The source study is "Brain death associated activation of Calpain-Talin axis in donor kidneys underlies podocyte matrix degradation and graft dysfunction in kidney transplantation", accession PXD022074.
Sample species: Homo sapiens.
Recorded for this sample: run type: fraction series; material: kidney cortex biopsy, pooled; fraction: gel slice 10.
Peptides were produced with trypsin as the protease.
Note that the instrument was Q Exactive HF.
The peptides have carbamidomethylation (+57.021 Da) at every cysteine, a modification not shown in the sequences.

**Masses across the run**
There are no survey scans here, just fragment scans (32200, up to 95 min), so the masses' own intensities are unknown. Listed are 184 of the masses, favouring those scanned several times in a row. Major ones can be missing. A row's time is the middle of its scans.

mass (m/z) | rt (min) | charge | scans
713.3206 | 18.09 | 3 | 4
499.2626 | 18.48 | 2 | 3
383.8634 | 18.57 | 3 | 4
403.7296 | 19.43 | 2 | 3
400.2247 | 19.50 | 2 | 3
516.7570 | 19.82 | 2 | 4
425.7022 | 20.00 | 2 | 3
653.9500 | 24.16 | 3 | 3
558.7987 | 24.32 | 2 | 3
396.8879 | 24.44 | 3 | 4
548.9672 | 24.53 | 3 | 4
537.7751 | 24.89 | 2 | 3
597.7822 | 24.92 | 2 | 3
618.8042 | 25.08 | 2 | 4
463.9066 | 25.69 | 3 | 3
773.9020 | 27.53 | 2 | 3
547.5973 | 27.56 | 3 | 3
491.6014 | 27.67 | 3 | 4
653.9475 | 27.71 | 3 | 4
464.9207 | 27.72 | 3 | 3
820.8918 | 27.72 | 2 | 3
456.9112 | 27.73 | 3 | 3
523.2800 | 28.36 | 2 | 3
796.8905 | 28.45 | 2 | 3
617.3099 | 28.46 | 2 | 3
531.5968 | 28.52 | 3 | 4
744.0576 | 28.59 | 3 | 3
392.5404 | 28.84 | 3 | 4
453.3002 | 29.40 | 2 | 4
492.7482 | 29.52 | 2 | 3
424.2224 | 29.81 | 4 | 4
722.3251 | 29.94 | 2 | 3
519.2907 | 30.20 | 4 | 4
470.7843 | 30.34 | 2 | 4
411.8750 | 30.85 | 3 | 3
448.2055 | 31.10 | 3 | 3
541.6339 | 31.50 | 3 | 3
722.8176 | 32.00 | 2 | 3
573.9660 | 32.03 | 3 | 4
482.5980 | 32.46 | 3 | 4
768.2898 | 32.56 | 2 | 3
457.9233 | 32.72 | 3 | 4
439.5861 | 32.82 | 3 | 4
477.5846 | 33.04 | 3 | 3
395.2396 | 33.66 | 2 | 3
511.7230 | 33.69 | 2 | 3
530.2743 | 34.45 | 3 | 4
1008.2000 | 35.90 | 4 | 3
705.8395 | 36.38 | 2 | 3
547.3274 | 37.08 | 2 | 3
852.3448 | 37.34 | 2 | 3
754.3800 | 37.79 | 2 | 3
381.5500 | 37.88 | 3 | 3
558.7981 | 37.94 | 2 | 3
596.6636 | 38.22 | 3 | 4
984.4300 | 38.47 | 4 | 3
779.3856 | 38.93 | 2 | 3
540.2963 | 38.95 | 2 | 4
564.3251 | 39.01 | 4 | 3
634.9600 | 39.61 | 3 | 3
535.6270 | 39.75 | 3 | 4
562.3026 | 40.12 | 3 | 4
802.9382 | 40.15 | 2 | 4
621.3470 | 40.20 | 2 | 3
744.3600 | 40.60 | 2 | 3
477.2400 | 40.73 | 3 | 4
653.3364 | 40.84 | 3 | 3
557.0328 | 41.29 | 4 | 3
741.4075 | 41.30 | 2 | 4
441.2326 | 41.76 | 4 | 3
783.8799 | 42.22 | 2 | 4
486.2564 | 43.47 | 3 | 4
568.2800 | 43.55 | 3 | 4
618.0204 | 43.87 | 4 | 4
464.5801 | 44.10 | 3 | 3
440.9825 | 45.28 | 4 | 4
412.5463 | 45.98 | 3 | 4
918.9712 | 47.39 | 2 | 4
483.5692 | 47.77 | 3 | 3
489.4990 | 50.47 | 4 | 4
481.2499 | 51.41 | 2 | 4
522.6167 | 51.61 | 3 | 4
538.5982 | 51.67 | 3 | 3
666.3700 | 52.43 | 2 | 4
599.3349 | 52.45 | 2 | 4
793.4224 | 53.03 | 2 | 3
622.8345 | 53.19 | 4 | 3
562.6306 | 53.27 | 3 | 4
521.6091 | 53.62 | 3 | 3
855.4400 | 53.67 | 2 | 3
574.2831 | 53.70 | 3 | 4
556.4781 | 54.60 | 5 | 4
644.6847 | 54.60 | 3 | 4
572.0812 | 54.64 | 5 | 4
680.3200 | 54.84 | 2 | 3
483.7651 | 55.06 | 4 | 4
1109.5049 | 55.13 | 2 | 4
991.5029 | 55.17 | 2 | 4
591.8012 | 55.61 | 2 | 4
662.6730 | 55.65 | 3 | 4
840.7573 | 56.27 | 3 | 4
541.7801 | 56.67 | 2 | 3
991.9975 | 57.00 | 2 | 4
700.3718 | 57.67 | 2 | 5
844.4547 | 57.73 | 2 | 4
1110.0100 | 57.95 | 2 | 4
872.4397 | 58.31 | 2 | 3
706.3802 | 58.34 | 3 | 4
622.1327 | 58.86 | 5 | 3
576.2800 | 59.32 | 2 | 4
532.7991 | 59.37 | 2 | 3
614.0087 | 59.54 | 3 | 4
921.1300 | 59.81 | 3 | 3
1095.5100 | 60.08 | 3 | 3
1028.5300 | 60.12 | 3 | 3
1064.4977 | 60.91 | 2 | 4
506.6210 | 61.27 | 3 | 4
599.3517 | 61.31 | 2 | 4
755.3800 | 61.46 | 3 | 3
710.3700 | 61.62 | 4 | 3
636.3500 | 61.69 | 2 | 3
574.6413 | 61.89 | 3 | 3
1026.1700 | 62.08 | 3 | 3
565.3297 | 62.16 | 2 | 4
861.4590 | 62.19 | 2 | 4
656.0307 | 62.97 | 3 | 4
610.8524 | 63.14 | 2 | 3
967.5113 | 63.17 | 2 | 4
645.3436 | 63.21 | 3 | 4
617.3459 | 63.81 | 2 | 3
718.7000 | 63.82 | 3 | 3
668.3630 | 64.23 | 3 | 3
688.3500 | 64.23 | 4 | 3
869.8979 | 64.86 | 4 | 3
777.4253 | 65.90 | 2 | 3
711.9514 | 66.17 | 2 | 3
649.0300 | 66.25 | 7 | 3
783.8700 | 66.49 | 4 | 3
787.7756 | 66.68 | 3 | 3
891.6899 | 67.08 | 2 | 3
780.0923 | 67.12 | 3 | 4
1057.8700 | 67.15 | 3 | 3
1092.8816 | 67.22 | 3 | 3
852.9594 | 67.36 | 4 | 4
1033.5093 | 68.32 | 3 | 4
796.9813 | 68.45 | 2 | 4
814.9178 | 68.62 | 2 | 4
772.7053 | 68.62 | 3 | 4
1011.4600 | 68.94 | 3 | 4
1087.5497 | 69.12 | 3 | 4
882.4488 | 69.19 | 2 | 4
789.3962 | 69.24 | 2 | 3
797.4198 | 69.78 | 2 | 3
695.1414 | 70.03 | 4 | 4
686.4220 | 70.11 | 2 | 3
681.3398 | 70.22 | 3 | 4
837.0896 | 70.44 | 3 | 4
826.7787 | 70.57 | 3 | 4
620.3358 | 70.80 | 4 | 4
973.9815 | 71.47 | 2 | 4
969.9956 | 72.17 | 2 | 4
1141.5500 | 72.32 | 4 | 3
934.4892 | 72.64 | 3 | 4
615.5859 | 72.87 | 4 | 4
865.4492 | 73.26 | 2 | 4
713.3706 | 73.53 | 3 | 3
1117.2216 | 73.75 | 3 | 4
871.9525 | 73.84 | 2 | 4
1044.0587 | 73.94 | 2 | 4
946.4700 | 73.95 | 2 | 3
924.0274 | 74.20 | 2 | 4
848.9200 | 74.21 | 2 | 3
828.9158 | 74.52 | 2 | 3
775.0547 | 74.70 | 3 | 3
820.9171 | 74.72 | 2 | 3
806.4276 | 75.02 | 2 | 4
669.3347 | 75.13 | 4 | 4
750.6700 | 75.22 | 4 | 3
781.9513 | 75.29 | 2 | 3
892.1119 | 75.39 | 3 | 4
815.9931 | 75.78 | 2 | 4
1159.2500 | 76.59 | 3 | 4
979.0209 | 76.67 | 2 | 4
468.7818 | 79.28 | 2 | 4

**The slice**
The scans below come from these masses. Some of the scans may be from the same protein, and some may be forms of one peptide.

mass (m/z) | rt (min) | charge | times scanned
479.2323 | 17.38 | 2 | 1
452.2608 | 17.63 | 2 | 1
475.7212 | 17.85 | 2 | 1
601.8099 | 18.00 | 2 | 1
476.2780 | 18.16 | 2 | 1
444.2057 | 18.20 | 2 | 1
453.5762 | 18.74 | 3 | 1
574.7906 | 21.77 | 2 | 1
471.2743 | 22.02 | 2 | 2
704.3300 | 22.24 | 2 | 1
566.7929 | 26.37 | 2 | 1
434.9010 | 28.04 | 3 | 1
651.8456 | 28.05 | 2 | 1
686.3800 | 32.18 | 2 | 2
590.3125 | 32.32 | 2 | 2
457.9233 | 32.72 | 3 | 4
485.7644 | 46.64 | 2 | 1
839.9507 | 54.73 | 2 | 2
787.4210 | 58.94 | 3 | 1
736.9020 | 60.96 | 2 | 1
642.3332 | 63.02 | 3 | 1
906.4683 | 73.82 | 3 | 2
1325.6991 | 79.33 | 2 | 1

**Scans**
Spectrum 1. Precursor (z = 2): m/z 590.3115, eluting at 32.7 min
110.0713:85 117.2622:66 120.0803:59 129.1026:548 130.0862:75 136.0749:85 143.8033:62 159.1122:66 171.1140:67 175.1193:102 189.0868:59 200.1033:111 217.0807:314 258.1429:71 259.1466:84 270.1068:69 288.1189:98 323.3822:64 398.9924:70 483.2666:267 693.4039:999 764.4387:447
What each peak is: {"175.1193": "y1 +R", "483.2666": "y5", "693.4039": "y7 +PL", "764.4387": "y8 +A", "217.0807": "b2 +TD", "288.1189": "b3 +A", "270.1068": "b3-H2O", "189.0868": "a2", "200.1033": "int(AQ)"}
Suggested sequence: TDAQAPLPGGPR
Confidence in the match: near certain

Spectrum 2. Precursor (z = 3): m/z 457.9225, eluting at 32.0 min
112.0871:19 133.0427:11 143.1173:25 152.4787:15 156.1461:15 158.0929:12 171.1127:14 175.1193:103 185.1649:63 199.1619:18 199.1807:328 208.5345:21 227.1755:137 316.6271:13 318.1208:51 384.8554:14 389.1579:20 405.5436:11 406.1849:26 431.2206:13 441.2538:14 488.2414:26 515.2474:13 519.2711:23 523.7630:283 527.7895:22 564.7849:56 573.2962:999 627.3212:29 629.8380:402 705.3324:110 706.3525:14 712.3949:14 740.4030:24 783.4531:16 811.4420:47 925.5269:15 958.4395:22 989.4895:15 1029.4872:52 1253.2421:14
What each peak is: {"175.1193": "y1 +R", "406.1849": "y3 +AC", "519.2711": "y4 +I", "705.3324": "y6 +GE", "431.2206": "y7++ +R", "488.2414": "y8++ +N", "523.7630": "y9++ +A", "573.2962": "y10++ +V", "629.8380": "y11++ +L", "227.1755": "b2 +IL", "158.0929": "y1-NH3", "318.1208": "y2-NH3", "389.1579": "y3-NH3", "1029.4872": "y9-NH3", "515.2474": "y9-NH3++", "564.7849": "y10-NH3++", "199.1807": "a2", "143.1173": "int(VA-CO)", "171.1127": "int(VA)", "441.2538": "int(VANR)", "112.0871": "imm R-NH3", "133.0427": "imm C(cam)"}
Suggested sequence: ILVANRGEIACR
Confidence in the match: near certain

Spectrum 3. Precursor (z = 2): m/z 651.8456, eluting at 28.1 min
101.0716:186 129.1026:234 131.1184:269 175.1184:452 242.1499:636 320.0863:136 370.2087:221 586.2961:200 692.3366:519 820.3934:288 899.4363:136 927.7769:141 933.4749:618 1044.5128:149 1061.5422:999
What each peak is: {"175.1184": "y1 +R", "692.3366": "y5", "820.3934": "y6 +Q", "933.4749": "y7 +L", "1061.5422": "y8 +Q", "242.1499": "b2 +LQ", "370.2087": "b3 +Q", "1044.5128": "y8-NH3", "586.2961": "y9-H2O++", "101.0716": "imm Q"}
Suggested sequence: LQQLQMEKER
Confidence in the match: near certain

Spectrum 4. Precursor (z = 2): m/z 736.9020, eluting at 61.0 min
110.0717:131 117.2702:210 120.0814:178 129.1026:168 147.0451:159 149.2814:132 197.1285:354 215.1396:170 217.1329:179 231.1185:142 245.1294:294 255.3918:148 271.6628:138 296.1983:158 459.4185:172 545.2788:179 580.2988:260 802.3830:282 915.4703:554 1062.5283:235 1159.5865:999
What each peak is: {"545.2788": "y4", "802.3830": "y6 +EQ", "915.4703": "y7 +L", "1062.5283": "y8 +F", "1159.5865": "y9 +P", "580.2988": "y9++", "215.1396": "b2 +IT", "197.1285": "b2-H2O", "296.1983": "b3-H2O", "217.1329": "int(PF-CO)", "245.1294": "int(PF)", "120.0814": "imm F"}
Suggested sequence: ITVPFLEQCPIR
Confidence in the match: near certain

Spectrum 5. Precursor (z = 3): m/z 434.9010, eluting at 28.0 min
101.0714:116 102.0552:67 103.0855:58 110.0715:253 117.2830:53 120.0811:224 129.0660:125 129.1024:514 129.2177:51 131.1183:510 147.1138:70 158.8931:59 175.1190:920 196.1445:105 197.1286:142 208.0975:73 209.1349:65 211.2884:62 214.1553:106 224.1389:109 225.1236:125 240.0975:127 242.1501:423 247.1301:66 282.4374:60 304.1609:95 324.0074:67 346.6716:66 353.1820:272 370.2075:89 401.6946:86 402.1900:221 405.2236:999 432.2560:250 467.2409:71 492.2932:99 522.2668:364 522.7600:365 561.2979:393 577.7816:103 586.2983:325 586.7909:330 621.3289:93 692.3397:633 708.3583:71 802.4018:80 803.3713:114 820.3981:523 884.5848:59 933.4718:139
The same neutral mass as scan 3, at another charge and at about the same time. Recurring here: that scan's b2, b3, y1, y5, y6 and y7.
What each peak is: {"175.1190": "y1 +R", "304.1609": "y2 +E", "432.2560": "y3 +K", "561.2979": "y4 +E", "692.3397": "y5 +M", "346.6716": "y5++", "820.3981": "y6 +Q", "933.4718": "y7 +L", "467.2409": "y7++", "242.1501": "b2 +LQ", "370.2075": "b3 +Q", "803.3713": "y6-NH3", "401.6946": "y6-H2O++", "402.1900": "y6-NH3++", "522.2668": "y8-H2O++", "522.7600": "y8-NH3++", "586.2983": "y9-H2O++", "586.7909": "y9-NH3++", "224.1389": "b2-H2O", "225.1236": "b2-NH3", "353.1820": "b3-NH3", "214.1553": "a2", "101.0714": "imm Q", "102.0552": "imm E"}
Suggested sequence: LQQLQMEKER
Confidence in the match: near certain

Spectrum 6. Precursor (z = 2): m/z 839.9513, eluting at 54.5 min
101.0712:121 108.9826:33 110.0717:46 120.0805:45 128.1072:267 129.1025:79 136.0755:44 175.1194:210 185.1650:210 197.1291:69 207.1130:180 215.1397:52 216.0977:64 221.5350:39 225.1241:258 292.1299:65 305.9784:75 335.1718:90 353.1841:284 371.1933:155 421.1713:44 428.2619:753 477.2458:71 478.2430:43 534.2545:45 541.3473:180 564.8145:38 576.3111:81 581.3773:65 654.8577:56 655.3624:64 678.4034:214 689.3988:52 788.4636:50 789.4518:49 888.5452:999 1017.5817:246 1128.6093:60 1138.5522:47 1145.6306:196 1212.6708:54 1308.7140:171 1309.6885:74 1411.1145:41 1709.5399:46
What each peak is: {"175.1194": "y1 +R", "428.2619": "y4 +PGV", "541.3473": "y5 +L", "678.4034": "y6 +H", "888.5452": "y8 +PL", "1017.5817": "y9 +E", "1145.6306": "y10 +Q", "1308.7140": "y11 +Y", "654.8577": "y11++", "371.1933": "b3 +(+42.01)-LSQ", "534.2545": "b4 +Y", "1138.5522": "b9", "1128.6093": "y10-NH3", "564.8145": "y10-NH3++", "225.1241": "b2-H2O", "353.1841": "b3-H2O", "128.1072": "a1", "215.1397": "a2", "216.0977": "int(SQ)", "292.1299": "int(QY)", "421.1713": "int(YQE)", "477.2458": "int(EPLH)", "101.0712": "imm Q", "110.0717": "imm H", "136.0755": "imm Y", "655.3624": "y11++ isotope"}
Suggested sequence: (+42.01)-LSQYQEPLHLPGVR
Confidence in the match: very likely

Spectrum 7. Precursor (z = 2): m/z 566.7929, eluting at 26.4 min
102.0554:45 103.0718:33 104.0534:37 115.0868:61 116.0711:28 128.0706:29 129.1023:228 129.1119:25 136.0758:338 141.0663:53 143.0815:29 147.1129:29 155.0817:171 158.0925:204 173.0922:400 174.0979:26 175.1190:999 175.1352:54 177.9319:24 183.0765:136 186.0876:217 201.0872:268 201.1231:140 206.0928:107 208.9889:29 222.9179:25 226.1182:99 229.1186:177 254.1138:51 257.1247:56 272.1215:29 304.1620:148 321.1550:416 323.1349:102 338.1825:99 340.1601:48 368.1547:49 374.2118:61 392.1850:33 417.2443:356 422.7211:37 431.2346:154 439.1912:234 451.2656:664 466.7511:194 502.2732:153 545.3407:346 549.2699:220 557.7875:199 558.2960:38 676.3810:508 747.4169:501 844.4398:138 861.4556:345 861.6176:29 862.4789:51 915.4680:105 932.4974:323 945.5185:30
What each peak is: {"175.1190": "y1 +R", "304.1620": "y2 +E", "417.2443": "y3 +L", "545.3407": "y4 +K", "676.3810": "y5 +M", "747.4169": "y6 +A", "374.2118": "y6++", "861.4556": "y7 +N", "431.2346": "y7++", "932.4974": "y8 +A", "466.7511": "y8++", "502.2732": "y9++ +A", "201.0872": "b2 +EA", "272.1215": "b3 +A", "158.0925": "y1-NH3", "844.4398": "y7-NH3", "422.7211": "y7-NH3++", "915.4680": "y8-NH3", "183.0765": "b2-H2O", "254.1138": "b3-H2O", "368.1547": "b4-H2O", "439.1912": "b5-H2O", "102.0554": "a1", "173.0922": "a2", "557.7875": "precursor-H2O++", "115.0868": "int(AA-CO)", "143.0815": "int(AA)", "186.0876": "int(AN)", "257.1247": "int(AAN)", "104.0534": "imm M", "129.1119": "imm R", "174.0979": "a2 isotope"}
Suggested sequence: EAANAMKLER
Confidence in the match: near certain

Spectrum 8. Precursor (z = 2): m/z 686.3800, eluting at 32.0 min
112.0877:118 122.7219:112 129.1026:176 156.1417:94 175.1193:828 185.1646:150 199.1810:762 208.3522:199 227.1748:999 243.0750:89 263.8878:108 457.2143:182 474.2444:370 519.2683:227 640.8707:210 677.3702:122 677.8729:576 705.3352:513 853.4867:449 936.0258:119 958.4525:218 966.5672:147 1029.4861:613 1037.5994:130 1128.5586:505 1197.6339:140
The same neutral mass as scan 2, in a different charge state and at about the same time. The peaks in common include scan 2's b2, y1, y4 and y6.
What each peak is: {"175.1193": "y1 +R", "519.2683": "y4 +IAC", "705.3352": "y6 +GE", "227.1748": "b2 +IL", "853.4867": "b8", "966.5672": "b9 +I", "1037.5994": "b10 +A", "1197.6339": "b11 +C", "958.4525": "y8-NH3", "1029.4861": "y9-NH3", "1128.5586": "y10-NH3", "199.1810": "a2", "677.3702": "precursor-H2O++", "677.8729": "precursor-NH3++", "457.2143": "int(NRGE)", "112.0877": "imm R-NH3"}
Suggested sequence: ILVANRGEIACR
Confidence in the match: near certain

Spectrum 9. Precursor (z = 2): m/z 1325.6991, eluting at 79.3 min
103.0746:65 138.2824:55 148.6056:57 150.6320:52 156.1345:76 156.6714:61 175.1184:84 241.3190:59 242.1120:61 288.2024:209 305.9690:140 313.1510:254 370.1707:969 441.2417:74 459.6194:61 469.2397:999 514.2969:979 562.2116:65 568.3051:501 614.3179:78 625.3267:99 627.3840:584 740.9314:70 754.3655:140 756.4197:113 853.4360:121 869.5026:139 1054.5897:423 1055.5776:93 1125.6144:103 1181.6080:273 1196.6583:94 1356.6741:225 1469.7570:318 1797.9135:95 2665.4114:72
What each peak is: {"175.1184": "y1 +R", "288.2024": "y2 +L", "514.2969": "y4 +PE", "627.3840": "y5 +L", "756.4197": "y6 +E", "869.5026": "y7 +L", "1054.5897": "y10 +GGA", "1125.6144": "y11 +A", "1196.6583": "y12 +A", "1356.6741": "y13 +C", "1469.7570": "y14 +L", "1797.9135": "y17 +TQV", "242.1120": "b2 +(+42.01)-AQ", "313.1510": "b3 +A", "370.1707": "b4 +G", "469.2397": "b5 +V", "568.3051": "b6 +V", "625.3267": "b7 +G", "754.3655": "b8 +E", "853.4360": "b9 +V", "1181.6080": "b12 +TQV", "441.2417": "a5"}
Suggested sequence: (+42.01)-AQAGVVGEVTQVLCAAGGALELPELR
Confidence in the match: near certain

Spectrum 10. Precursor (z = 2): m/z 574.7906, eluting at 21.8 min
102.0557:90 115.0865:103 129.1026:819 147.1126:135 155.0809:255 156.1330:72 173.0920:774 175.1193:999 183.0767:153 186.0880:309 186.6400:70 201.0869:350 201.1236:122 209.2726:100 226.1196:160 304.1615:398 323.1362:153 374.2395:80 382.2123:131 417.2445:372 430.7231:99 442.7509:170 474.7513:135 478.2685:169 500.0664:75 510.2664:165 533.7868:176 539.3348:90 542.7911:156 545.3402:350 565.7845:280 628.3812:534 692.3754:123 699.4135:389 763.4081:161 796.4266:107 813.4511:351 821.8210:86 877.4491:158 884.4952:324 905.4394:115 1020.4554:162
Relative to scan 7, this peptide measures about 16.00 Da heavier. The peaks in common include that scan's b2, y1, y2, y3 and y4. Shifted by that mass, divided by the ion's charge: that scan's y5 to 692.3754, y6 to 763.4081, y6++ to 382.2123, y7 to 877.4491, y8++ to 474.7513.
What each peak is: {"175.1193": "y1 +R", "304.1615": "y2 +E", "417.2445": "y3 +L", "545.3402": "y4 +K", "692.3754": "y5 +M(+15.99)", "763.4081": "y6 +A", "382.2123": "y6++", "877.4491": "y7 +N", "474.7513": "y8++ +A", "510.2664": "y9++ +A", "201.0869": "b2 +EA", "628.3812": "y5-CH4SO", "699.4135": "y6-CH4SO", "430.7231": "y7-NH3++", "884.4952": "y8-CH4SO", "442.7509": "y8-CH4SO++", "478.2685": "y9-CH4SO++", "183.0767": "b2-H2O", "102.0557": "a1", "173.0920": "a2", "542.7911": "precursor-CH4SO++", "565.7845": "precursor-H2O++", "186.0880": "int(AN)"}
Suggested sequence: EAANAM(+15.99)KLER
Confidence in the match: near certain

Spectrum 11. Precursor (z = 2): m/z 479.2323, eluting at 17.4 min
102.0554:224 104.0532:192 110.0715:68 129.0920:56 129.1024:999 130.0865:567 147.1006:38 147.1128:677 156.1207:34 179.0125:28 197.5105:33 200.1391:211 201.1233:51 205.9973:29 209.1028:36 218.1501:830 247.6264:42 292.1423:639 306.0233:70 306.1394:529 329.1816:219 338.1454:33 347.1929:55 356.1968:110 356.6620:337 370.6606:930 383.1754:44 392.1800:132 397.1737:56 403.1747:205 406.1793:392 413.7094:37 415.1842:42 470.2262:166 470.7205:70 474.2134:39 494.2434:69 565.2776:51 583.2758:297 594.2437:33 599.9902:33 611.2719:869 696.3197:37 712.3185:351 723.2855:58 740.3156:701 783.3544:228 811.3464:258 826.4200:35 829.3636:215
What each peak is: {"147.1128": "y1 +K", "218.1501": "y2 +A", "347.1929": "y3 +E", "356.1968": "y6++ +RAH", "826.4200": "y7 +D", "413.7094": "y7++", "403.1747": "b3 +MDR", "474.2134": "b4 +A", "611.2719": "b5 +H", "306.1394": "b5++", "740.3156": "b6 +E", "370.6606": "b6++", "811.3464": "b7 +A", "406.1793": "b7++", "129.1024": "y1-H2O", "130.0865": "y1-NH3", "200.1391": "y2-H2O", "201.1233": "y2-NH3", "329.1816": "y3-H2O", "594.2437": "b5-NH3", "723.2855": "b6-NH3", "397.1737": "b7-H2O++", "583.2758": "a5", "712.3185": "a6", "783.3544": "a7", "470.2262": "precursor-H2O++", "470.7205": "precursor-NH3++", "209.1028": "int(AH)", "338.1454": "int(AHE)", "494.2434": "int(RAHE)", "102.0554": "imm E", "104.0532": "imm M", "110.0715": "imm H"}
Suggested sequence: MDRAHEAK
Confidence in the match: near certain

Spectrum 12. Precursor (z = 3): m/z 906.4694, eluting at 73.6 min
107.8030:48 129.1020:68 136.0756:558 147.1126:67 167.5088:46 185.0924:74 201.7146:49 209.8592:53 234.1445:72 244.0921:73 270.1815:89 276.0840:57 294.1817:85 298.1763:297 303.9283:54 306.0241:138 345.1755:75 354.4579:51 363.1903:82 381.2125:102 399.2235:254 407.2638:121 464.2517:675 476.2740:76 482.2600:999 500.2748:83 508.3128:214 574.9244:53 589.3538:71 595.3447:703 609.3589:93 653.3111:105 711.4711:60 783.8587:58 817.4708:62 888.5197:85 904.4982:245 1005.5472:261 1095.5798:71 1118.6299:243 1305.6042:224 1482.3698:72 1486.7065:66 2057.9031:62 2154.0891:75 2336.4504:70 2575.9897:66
What each peak is: {"147.1126": "y1 +K", "234.1445": "y2 +S", "363.1903": "y3 +E", "476.2740": "y4 +L", "589.3538": "y5 +L", "817.4708": "y7 +VE", "904.4982": "y8 +S", "1005.5472": "y9 +T", "1118.6299": "y10 +I", "399.2235": "b4", "129.1020": "y1-H2O", "345.1755": "y3-H2O", "381.2125": "b4-H2O", "1305.6042": "b13-H2O", "653.3111": "b13-H2O++", "270.1815": "int(AVV)", "136.0756": "imm Y"}
Suggested sequence: EAVVHGLNESEASYLITSVELLESK
Confidence in the match: very likely

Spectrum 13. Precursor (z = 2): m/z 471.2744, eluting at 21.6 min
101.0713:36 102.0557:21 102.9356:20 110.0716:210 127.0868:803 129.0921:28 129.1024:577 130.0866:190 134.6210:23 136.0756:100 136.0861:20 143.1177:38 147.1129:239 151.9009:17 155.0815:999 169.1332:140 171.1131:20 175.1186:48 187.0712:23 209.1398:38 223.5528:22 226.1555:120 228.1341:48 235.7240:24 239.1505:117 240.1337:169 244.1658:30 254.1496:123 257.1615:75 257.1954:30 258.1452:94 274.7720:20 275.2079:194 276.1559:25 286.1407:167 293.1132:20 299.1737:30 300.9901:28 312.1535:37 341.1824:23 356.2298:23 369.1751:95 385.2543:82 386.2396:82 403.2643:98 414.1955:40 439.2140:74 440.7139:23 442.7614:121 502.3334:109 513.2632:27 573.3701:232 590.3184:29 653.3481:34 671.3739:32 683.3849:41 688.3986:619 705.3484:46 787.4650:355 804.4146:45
What each peak is: {"147.1129": "y1 +K", "275.2079": "y2 +K", "403.2643": "y3 +Q", "502.3334": "y4 +V", "573.3701": "y5 +A", "688.3986": "y6 +D", "787.4650": "y7 +V", "442.7614": "y8++ +P", "155.0815": "b2 +GP", "254.1496": "b3 +V", "369.1751": "b4 +D", "129.1024": "y1-H2O", "130.0866": "y1-NH3", "257.1954": "y2-H2O", "385.2543": "y3-H2O", "386.2396": "y3-NH3", "671.3739": "y6-NH3", "127.0868": "a2", "226.1555": "a3", "341.1824": "a4", "143.1177": "int(AV-CO)", "171.1131": "int(AV)", "187.0712": "int(DA)", "228.1341": "int(VQ)", "257.1615": "int(QK)", "286.1407": "int(VDA)", "312.1535": "int(PVD)", "356.2298": "int(VQK)", "414.1955": "int(DAVQ)", "101.0713": "imm Q"}
Suggested sequence: GPVDAVQKK
Confidence in the match: near certain

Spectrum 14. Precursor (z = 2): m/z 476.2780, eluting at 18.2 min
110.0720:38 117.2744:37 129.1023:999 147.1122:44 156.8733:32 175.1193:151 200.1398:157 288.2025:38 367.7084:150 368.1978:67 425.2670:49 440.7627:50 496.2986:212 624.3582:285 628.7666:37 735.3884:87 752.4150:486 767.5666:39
What each peak is: {"175.1193": "y1 +R", "288.2025": "y2 +L", "425.2670": "y3 +H", "496.2986": "y4 +A", "624.3582": "y5 +Q", "752.4150": "y6 +Q", "440.7627": "y7++ +K", "200.1398": "b2 +AK", "735.3884": "y6-NH3", "368.1978": "y6-NH3++", "110.0720": "imm H"}
Suggested sequence: AKQQAHLR
Confidence in the match: near certain

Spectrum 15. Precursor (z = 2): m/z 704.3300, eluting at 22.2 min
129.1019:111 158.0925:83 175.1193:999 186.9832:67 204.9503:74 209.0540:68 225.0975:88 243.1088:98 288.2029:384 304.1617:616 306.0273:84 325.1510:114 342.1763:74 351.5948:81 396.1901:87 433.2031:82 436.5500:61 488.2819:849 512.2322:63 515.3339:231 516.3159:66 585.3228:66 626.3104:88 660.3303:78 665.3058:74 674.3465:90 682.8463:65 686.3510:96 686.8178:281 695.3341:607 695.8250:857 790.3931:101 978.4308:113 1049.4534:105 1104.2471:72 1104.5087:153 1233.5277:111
What each peak is: {"175.1193": "y1 +R", "304.1617": "y2 +E", "433.2031": "y3 +E", "243.1088": "b2 +QN", "342.1763": "b3 +V", "1104.5087": "b9", "158.0925": "y1-NH3", "978.4308": "y7-NH3", "1049.4534": "y8-NH3", "225.0975": "b2-H2O", "325.1510": "b3-NH3", "396.1901": "b4-NH3", "695.3341": "precursor-H2O++", "695.8250": "precursor-NH3++"}
Suggested sequence: QNVAYNREEER
Confidence in the match: very likely

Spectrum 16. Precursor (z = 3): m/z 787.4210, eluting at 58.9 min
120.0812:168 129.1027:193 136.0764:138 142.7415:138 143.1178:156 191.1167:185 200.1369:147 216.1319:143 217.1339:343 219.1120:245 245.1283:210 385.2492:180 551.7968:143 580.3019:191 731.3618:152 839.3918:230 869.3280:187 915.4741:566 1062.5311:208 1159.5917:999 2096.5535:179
Compared with scan 4, the neutral mass is about 887.45 Da heavier. Shared peaks include scan 4's y7, y8, y9 and y9++.
What each peak is: {"385.2492": "y3 +PIR", "915.4741": "y7", "1062.5311": "y8 +F", "1159.5917": "y9 +P", "580.3019": "y9++", "219.1120": "b2 +AF", "551.7968": "b10++", "191.1167": "a2", "217.1339": "int(PF-CO)", "245.1283": "int(PF)", "120.0812": "imm F"}
Suggested sequence: AFVEAQNKITVPFLEQCPIR
Confidence in the match: very likely

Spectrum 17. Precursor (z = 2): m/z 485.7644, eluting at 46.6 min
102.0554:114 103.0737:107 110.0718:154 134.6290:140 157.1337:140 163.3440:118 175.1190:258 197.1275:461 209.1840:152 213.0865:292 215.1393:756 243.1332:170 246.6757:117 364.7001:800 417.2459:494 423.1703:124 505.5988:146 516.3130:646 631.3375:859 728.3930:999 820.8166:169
What each peak is: {"175.1190": "y1 +R", "417.2459": "y3 +LE", "516.3130": "y4 +V", "631.3375": "y5 +D", "728.3930": "y6 +P", "364.7001": "y6++", "243.1332": "b2 +EL", "102.0554": "a1", "215.1393": "a2", "213.0865": "int(PD)"}
Suggested sequence: ELPDVLER
Confidence in the match: near certain

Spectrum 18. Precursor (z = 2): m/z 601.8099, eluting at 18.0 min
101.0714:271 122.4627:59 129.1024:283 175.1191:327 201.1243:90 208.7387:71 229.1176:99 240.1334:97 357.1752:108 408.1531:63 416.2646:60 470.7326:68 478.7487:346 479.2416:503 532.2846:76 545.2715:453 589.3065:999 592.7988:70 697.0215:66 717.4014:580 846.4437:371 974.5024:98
What each peak is: {"175.1191": "y1 +R", "532.2846": "y4 +QTQ", "589.3065": "y5 +G", "717.4014": "y6 +K", "846.4437": "y7 +E", "974.5024": "y8 +Q", "545.2715": "y9++ +D", "229.1176": "b2 +LD", "357.1752": "b3 +Q", "478.7487": "y8-H2O++", "479.2416": "y8-NH3++", "201.1243": "a2", "101.0714": "imm Q"}
Suggested sequence: LDQEKGQTQR
Confidence in the match: near certain

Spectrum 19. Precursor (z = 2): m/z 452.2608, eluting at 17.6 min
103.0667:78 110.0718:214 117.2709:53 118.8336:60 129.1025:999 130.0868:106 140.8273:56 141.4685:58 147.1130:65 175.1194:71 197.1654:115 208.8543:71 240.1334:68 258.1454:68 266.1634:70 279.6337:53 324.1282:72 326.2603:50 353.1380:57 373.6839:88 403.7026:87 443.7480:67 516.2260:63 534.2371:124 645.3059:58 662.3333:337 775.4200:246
What each peak is: {"147.1130": "y1 +K", "534.2371": "y4 +EEE", "662.3333": "y5 +K", "775.4200": "y6 +I", "129.1025": "y1-H2O", "130.0868": "y1-NH3", "258.1454": "y2-H2O", "516.2260": "y4-H2O", "645.3059": "y5-NH3", "443.7480": "precursor-NH3++"}
Suggested sequence: KIKEEEK
Confidence in the match: toss-up
Competing matches: KLKEEEK - toss-up

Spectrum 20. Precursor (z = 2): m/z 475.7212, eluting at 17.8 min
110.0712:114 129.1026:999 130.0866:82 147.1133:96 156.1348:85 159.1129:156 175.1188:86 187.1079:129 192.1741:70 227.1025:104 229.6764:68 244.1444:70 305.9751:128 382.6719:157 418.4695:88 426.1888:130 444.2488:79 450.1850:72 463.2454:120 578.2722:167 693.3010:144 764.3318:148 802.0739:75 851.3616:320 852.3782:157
What each peak is: {"147.1133": "y1 +K", "463.2454": "y3 +RC", "578.2722": "y4 +D", "693.3010": "y5 +D", "764.3318": "y6 +A", "382.6719": "y6++", "851.3616": "y7 +S", "426.1888": "y7++", "187.1079": "b2 +VS", "129.1026": "y1-H2O", "130.0866": "y1-NH3", "159.1129": "a2"}
Suggested sequence: VSADDRCK
Confidence in the match: near certain

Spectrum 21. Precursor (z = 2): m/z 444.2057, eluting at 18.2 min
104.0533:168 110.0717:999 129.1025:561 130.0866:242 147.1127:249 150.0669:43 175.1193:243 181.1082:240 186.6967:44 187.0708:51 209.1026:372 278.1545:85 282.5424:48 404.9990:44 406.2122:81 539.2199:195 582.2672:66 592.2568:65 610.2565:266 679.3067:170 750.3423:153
What each peak is: {"147.1127": "y1 +K", "278.1545": "y2 +M", "406.2122": "y4 +GA", "679.3067": "y7 +SGE", "750.3423": "y8 +A", "209.1026": "b2 +HA", "539.2199": "b6", "610.2565": "b7 +A", "129.1025": "y1-H2O", "130.0866": "y1-NH3", "181.1082": "a2", "187.0708": "int(GE)", "104.0533": "imm M", "110.0717": "imm H"}
Suggested sequence: HASGEGAMK
Confidence in the match: near certain

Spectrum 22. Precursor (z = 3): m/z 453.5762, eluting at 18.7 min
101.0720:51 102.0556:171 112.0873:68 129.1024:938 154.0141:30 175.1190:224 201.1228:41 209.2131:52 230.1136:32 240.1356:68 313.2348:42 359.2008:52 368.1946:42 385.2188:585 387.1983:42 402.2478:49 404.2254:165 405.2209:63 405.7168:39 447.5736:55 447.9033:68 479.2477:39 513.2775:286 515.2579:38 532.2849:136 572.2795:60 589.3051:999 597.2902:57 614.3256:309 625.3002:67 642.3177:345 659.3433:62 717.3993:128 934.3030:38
Against scan 18, the neutral mass is about 156.10 Da heavier. The peaks in common include scan 18's y1, y4, y5 and y6. Moved by the same mass: that scan's b2 to 385.2188 (b3 here), b3 to 513.2775 (b4 here).
What each peak is: {"175.1190": "y1 +R", "404.2254": "y3 +TQ", "532.2849": "y4 +Q", "589.3051": "y5 +G", "717.3993": "y6 +K", "359.2008": "y6++", "385.2188": "b3 +RLD", "513.2775": "b4 +Q", "642.3177": "b5 +E", "387.1983": "y3-NH3", "515.2579": "y4-NH3", "572.2795": "y5-NH3", "368.1946": "b3-NH3", "405.2209": "b7-H2O++", "614.3256": "a5", "447.5736": "precursor-H2O+++", "447.9033": "precursor-NH3+++", "230.1136": "int(QT)", "101.0720": "imm Q", "102.0556": "imm E", "112.0873": "imm R-NH3"}
Suggested sequence: RLDQEKGQTQR
Confidence in the match: near certain

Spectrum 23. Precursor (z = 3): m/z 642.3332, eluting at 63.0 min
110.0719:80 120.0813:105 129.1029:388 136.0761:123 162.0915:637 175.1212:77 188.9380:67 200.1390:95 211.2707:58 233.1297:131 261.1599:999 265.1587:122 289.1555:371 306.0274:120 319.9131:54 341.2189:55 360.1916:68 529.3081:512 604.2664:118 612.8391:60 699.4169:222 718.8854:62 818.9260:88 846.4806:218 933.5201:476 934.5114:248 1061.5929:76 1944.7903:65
What each peak is: {"175.1212": "y1 +R", "529.3081": "y5", "265.1587": "y5++", "699.4169": "y7 +GL", "846.4806": "y8 +F", "933.5201": "y9 +S", "1061.5929": "y10 +K", "612.8391": "y11++ +Y", "718.8854": "y13++ +DP", "818.9260": "y15++ +AE", "289.1555": "b2 +(+26.02)-VY", "360.1916": "b3 +A", "604.2664": "b5 +ED", "261.1599": "a2", "120.0813": "imm F", "136.0761": "imm Y"}
Suggested sequence: (+26.02)-VYAEDPYKSFGLPSIGR
Confidence in the match: very likely

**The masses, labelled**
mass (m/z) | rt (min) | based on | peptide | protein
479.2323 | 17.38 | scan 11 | MDRAHEAK | C3
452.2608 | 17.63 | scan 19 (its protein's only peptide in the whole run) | KIKEEEK (I or L uncertain) | CUL5 (or a close relative) (rests on one peptide)
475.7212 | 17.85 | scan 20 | VSADDRCK | CPSF6
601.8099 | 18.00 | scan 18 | LDQEKGQTQR | RHOT2
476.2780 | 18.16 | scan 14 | AKQQAHLR | TRIP10
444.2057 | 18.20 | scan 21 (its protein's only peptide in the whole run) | HASGEGAMK | GUCY1B1 (rests on one peptide)
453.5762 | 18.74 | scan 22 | RLDQEKGQTQR | RHOT2
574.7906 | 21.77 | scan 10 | EAANAM(+15.99)KLER | ACSL4
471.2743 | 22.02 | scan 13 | GPVDAVQKK | PLXNB2
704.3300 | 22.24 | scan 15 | QNVAYNREEER | RIPK1
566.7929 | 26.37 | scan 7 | EAANAMKLER | ACSL4
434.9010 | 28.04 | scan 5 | LQQLQMEKER | YAP1
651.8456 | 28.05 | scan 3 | LQQLQMEKER | YAP1
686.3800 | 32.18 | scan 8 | ILVANRGEIACR | PCCA
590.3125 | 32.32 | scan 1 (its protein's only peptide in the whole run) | TDAQAPLPGGPR | SLC67A1 (rests on one peptide)
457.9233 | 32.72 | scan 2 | ILVANRGEIACR | PCCA
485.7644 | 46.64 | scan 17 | ELPDVLER | PREP
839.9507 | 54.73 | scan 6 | (+42.01)-LSQYQEPLHLPGVR | PCCA
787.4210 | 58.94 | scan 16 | AFVEAQNKITVPFLEQCPIR | PREP
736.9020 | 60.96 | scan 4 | ITVPFLEQCPIR | PREP
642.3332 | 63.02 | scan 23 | (+26.02)-VYAEDPYKSFGLPSIGR | PCCA
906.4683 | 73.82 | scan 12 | EAVVHGLNESEASYLITSVELLESK | ACSL4
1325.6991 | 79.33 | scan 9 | (+42.01)-AQAGVVGEVTQVLCAAGGALELPELR | PARP12

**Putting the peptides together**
- Scans 2, 6, 8 and 23: 3 peptides of Propionyl-CoA carboxylase alpha chain, mitochondrial (PCCA, P05165). These scans cover residues 66-77 and 400-430 of its 728 residues.
- Scans 4, 16 and 17: 3 peptides of Prolyl endopeptidase (PREP, P48147). These scans cover residues 41-60 and 163-170 of its 710 residues.
- Scans 7, 10 and 12: 2 peptides of Long-chain-fatty-acid--CoA ligase 4 (ACSL4, O60488). These scans cover residues 187-211 and 655-664 of its 711 residues.
- Scans 18 and 22: 2 peptides of Mitochondrial Rho GTPase 2 (RHOT2, Q8IXI1). These scans cover residues 404-414 of its 618 residues.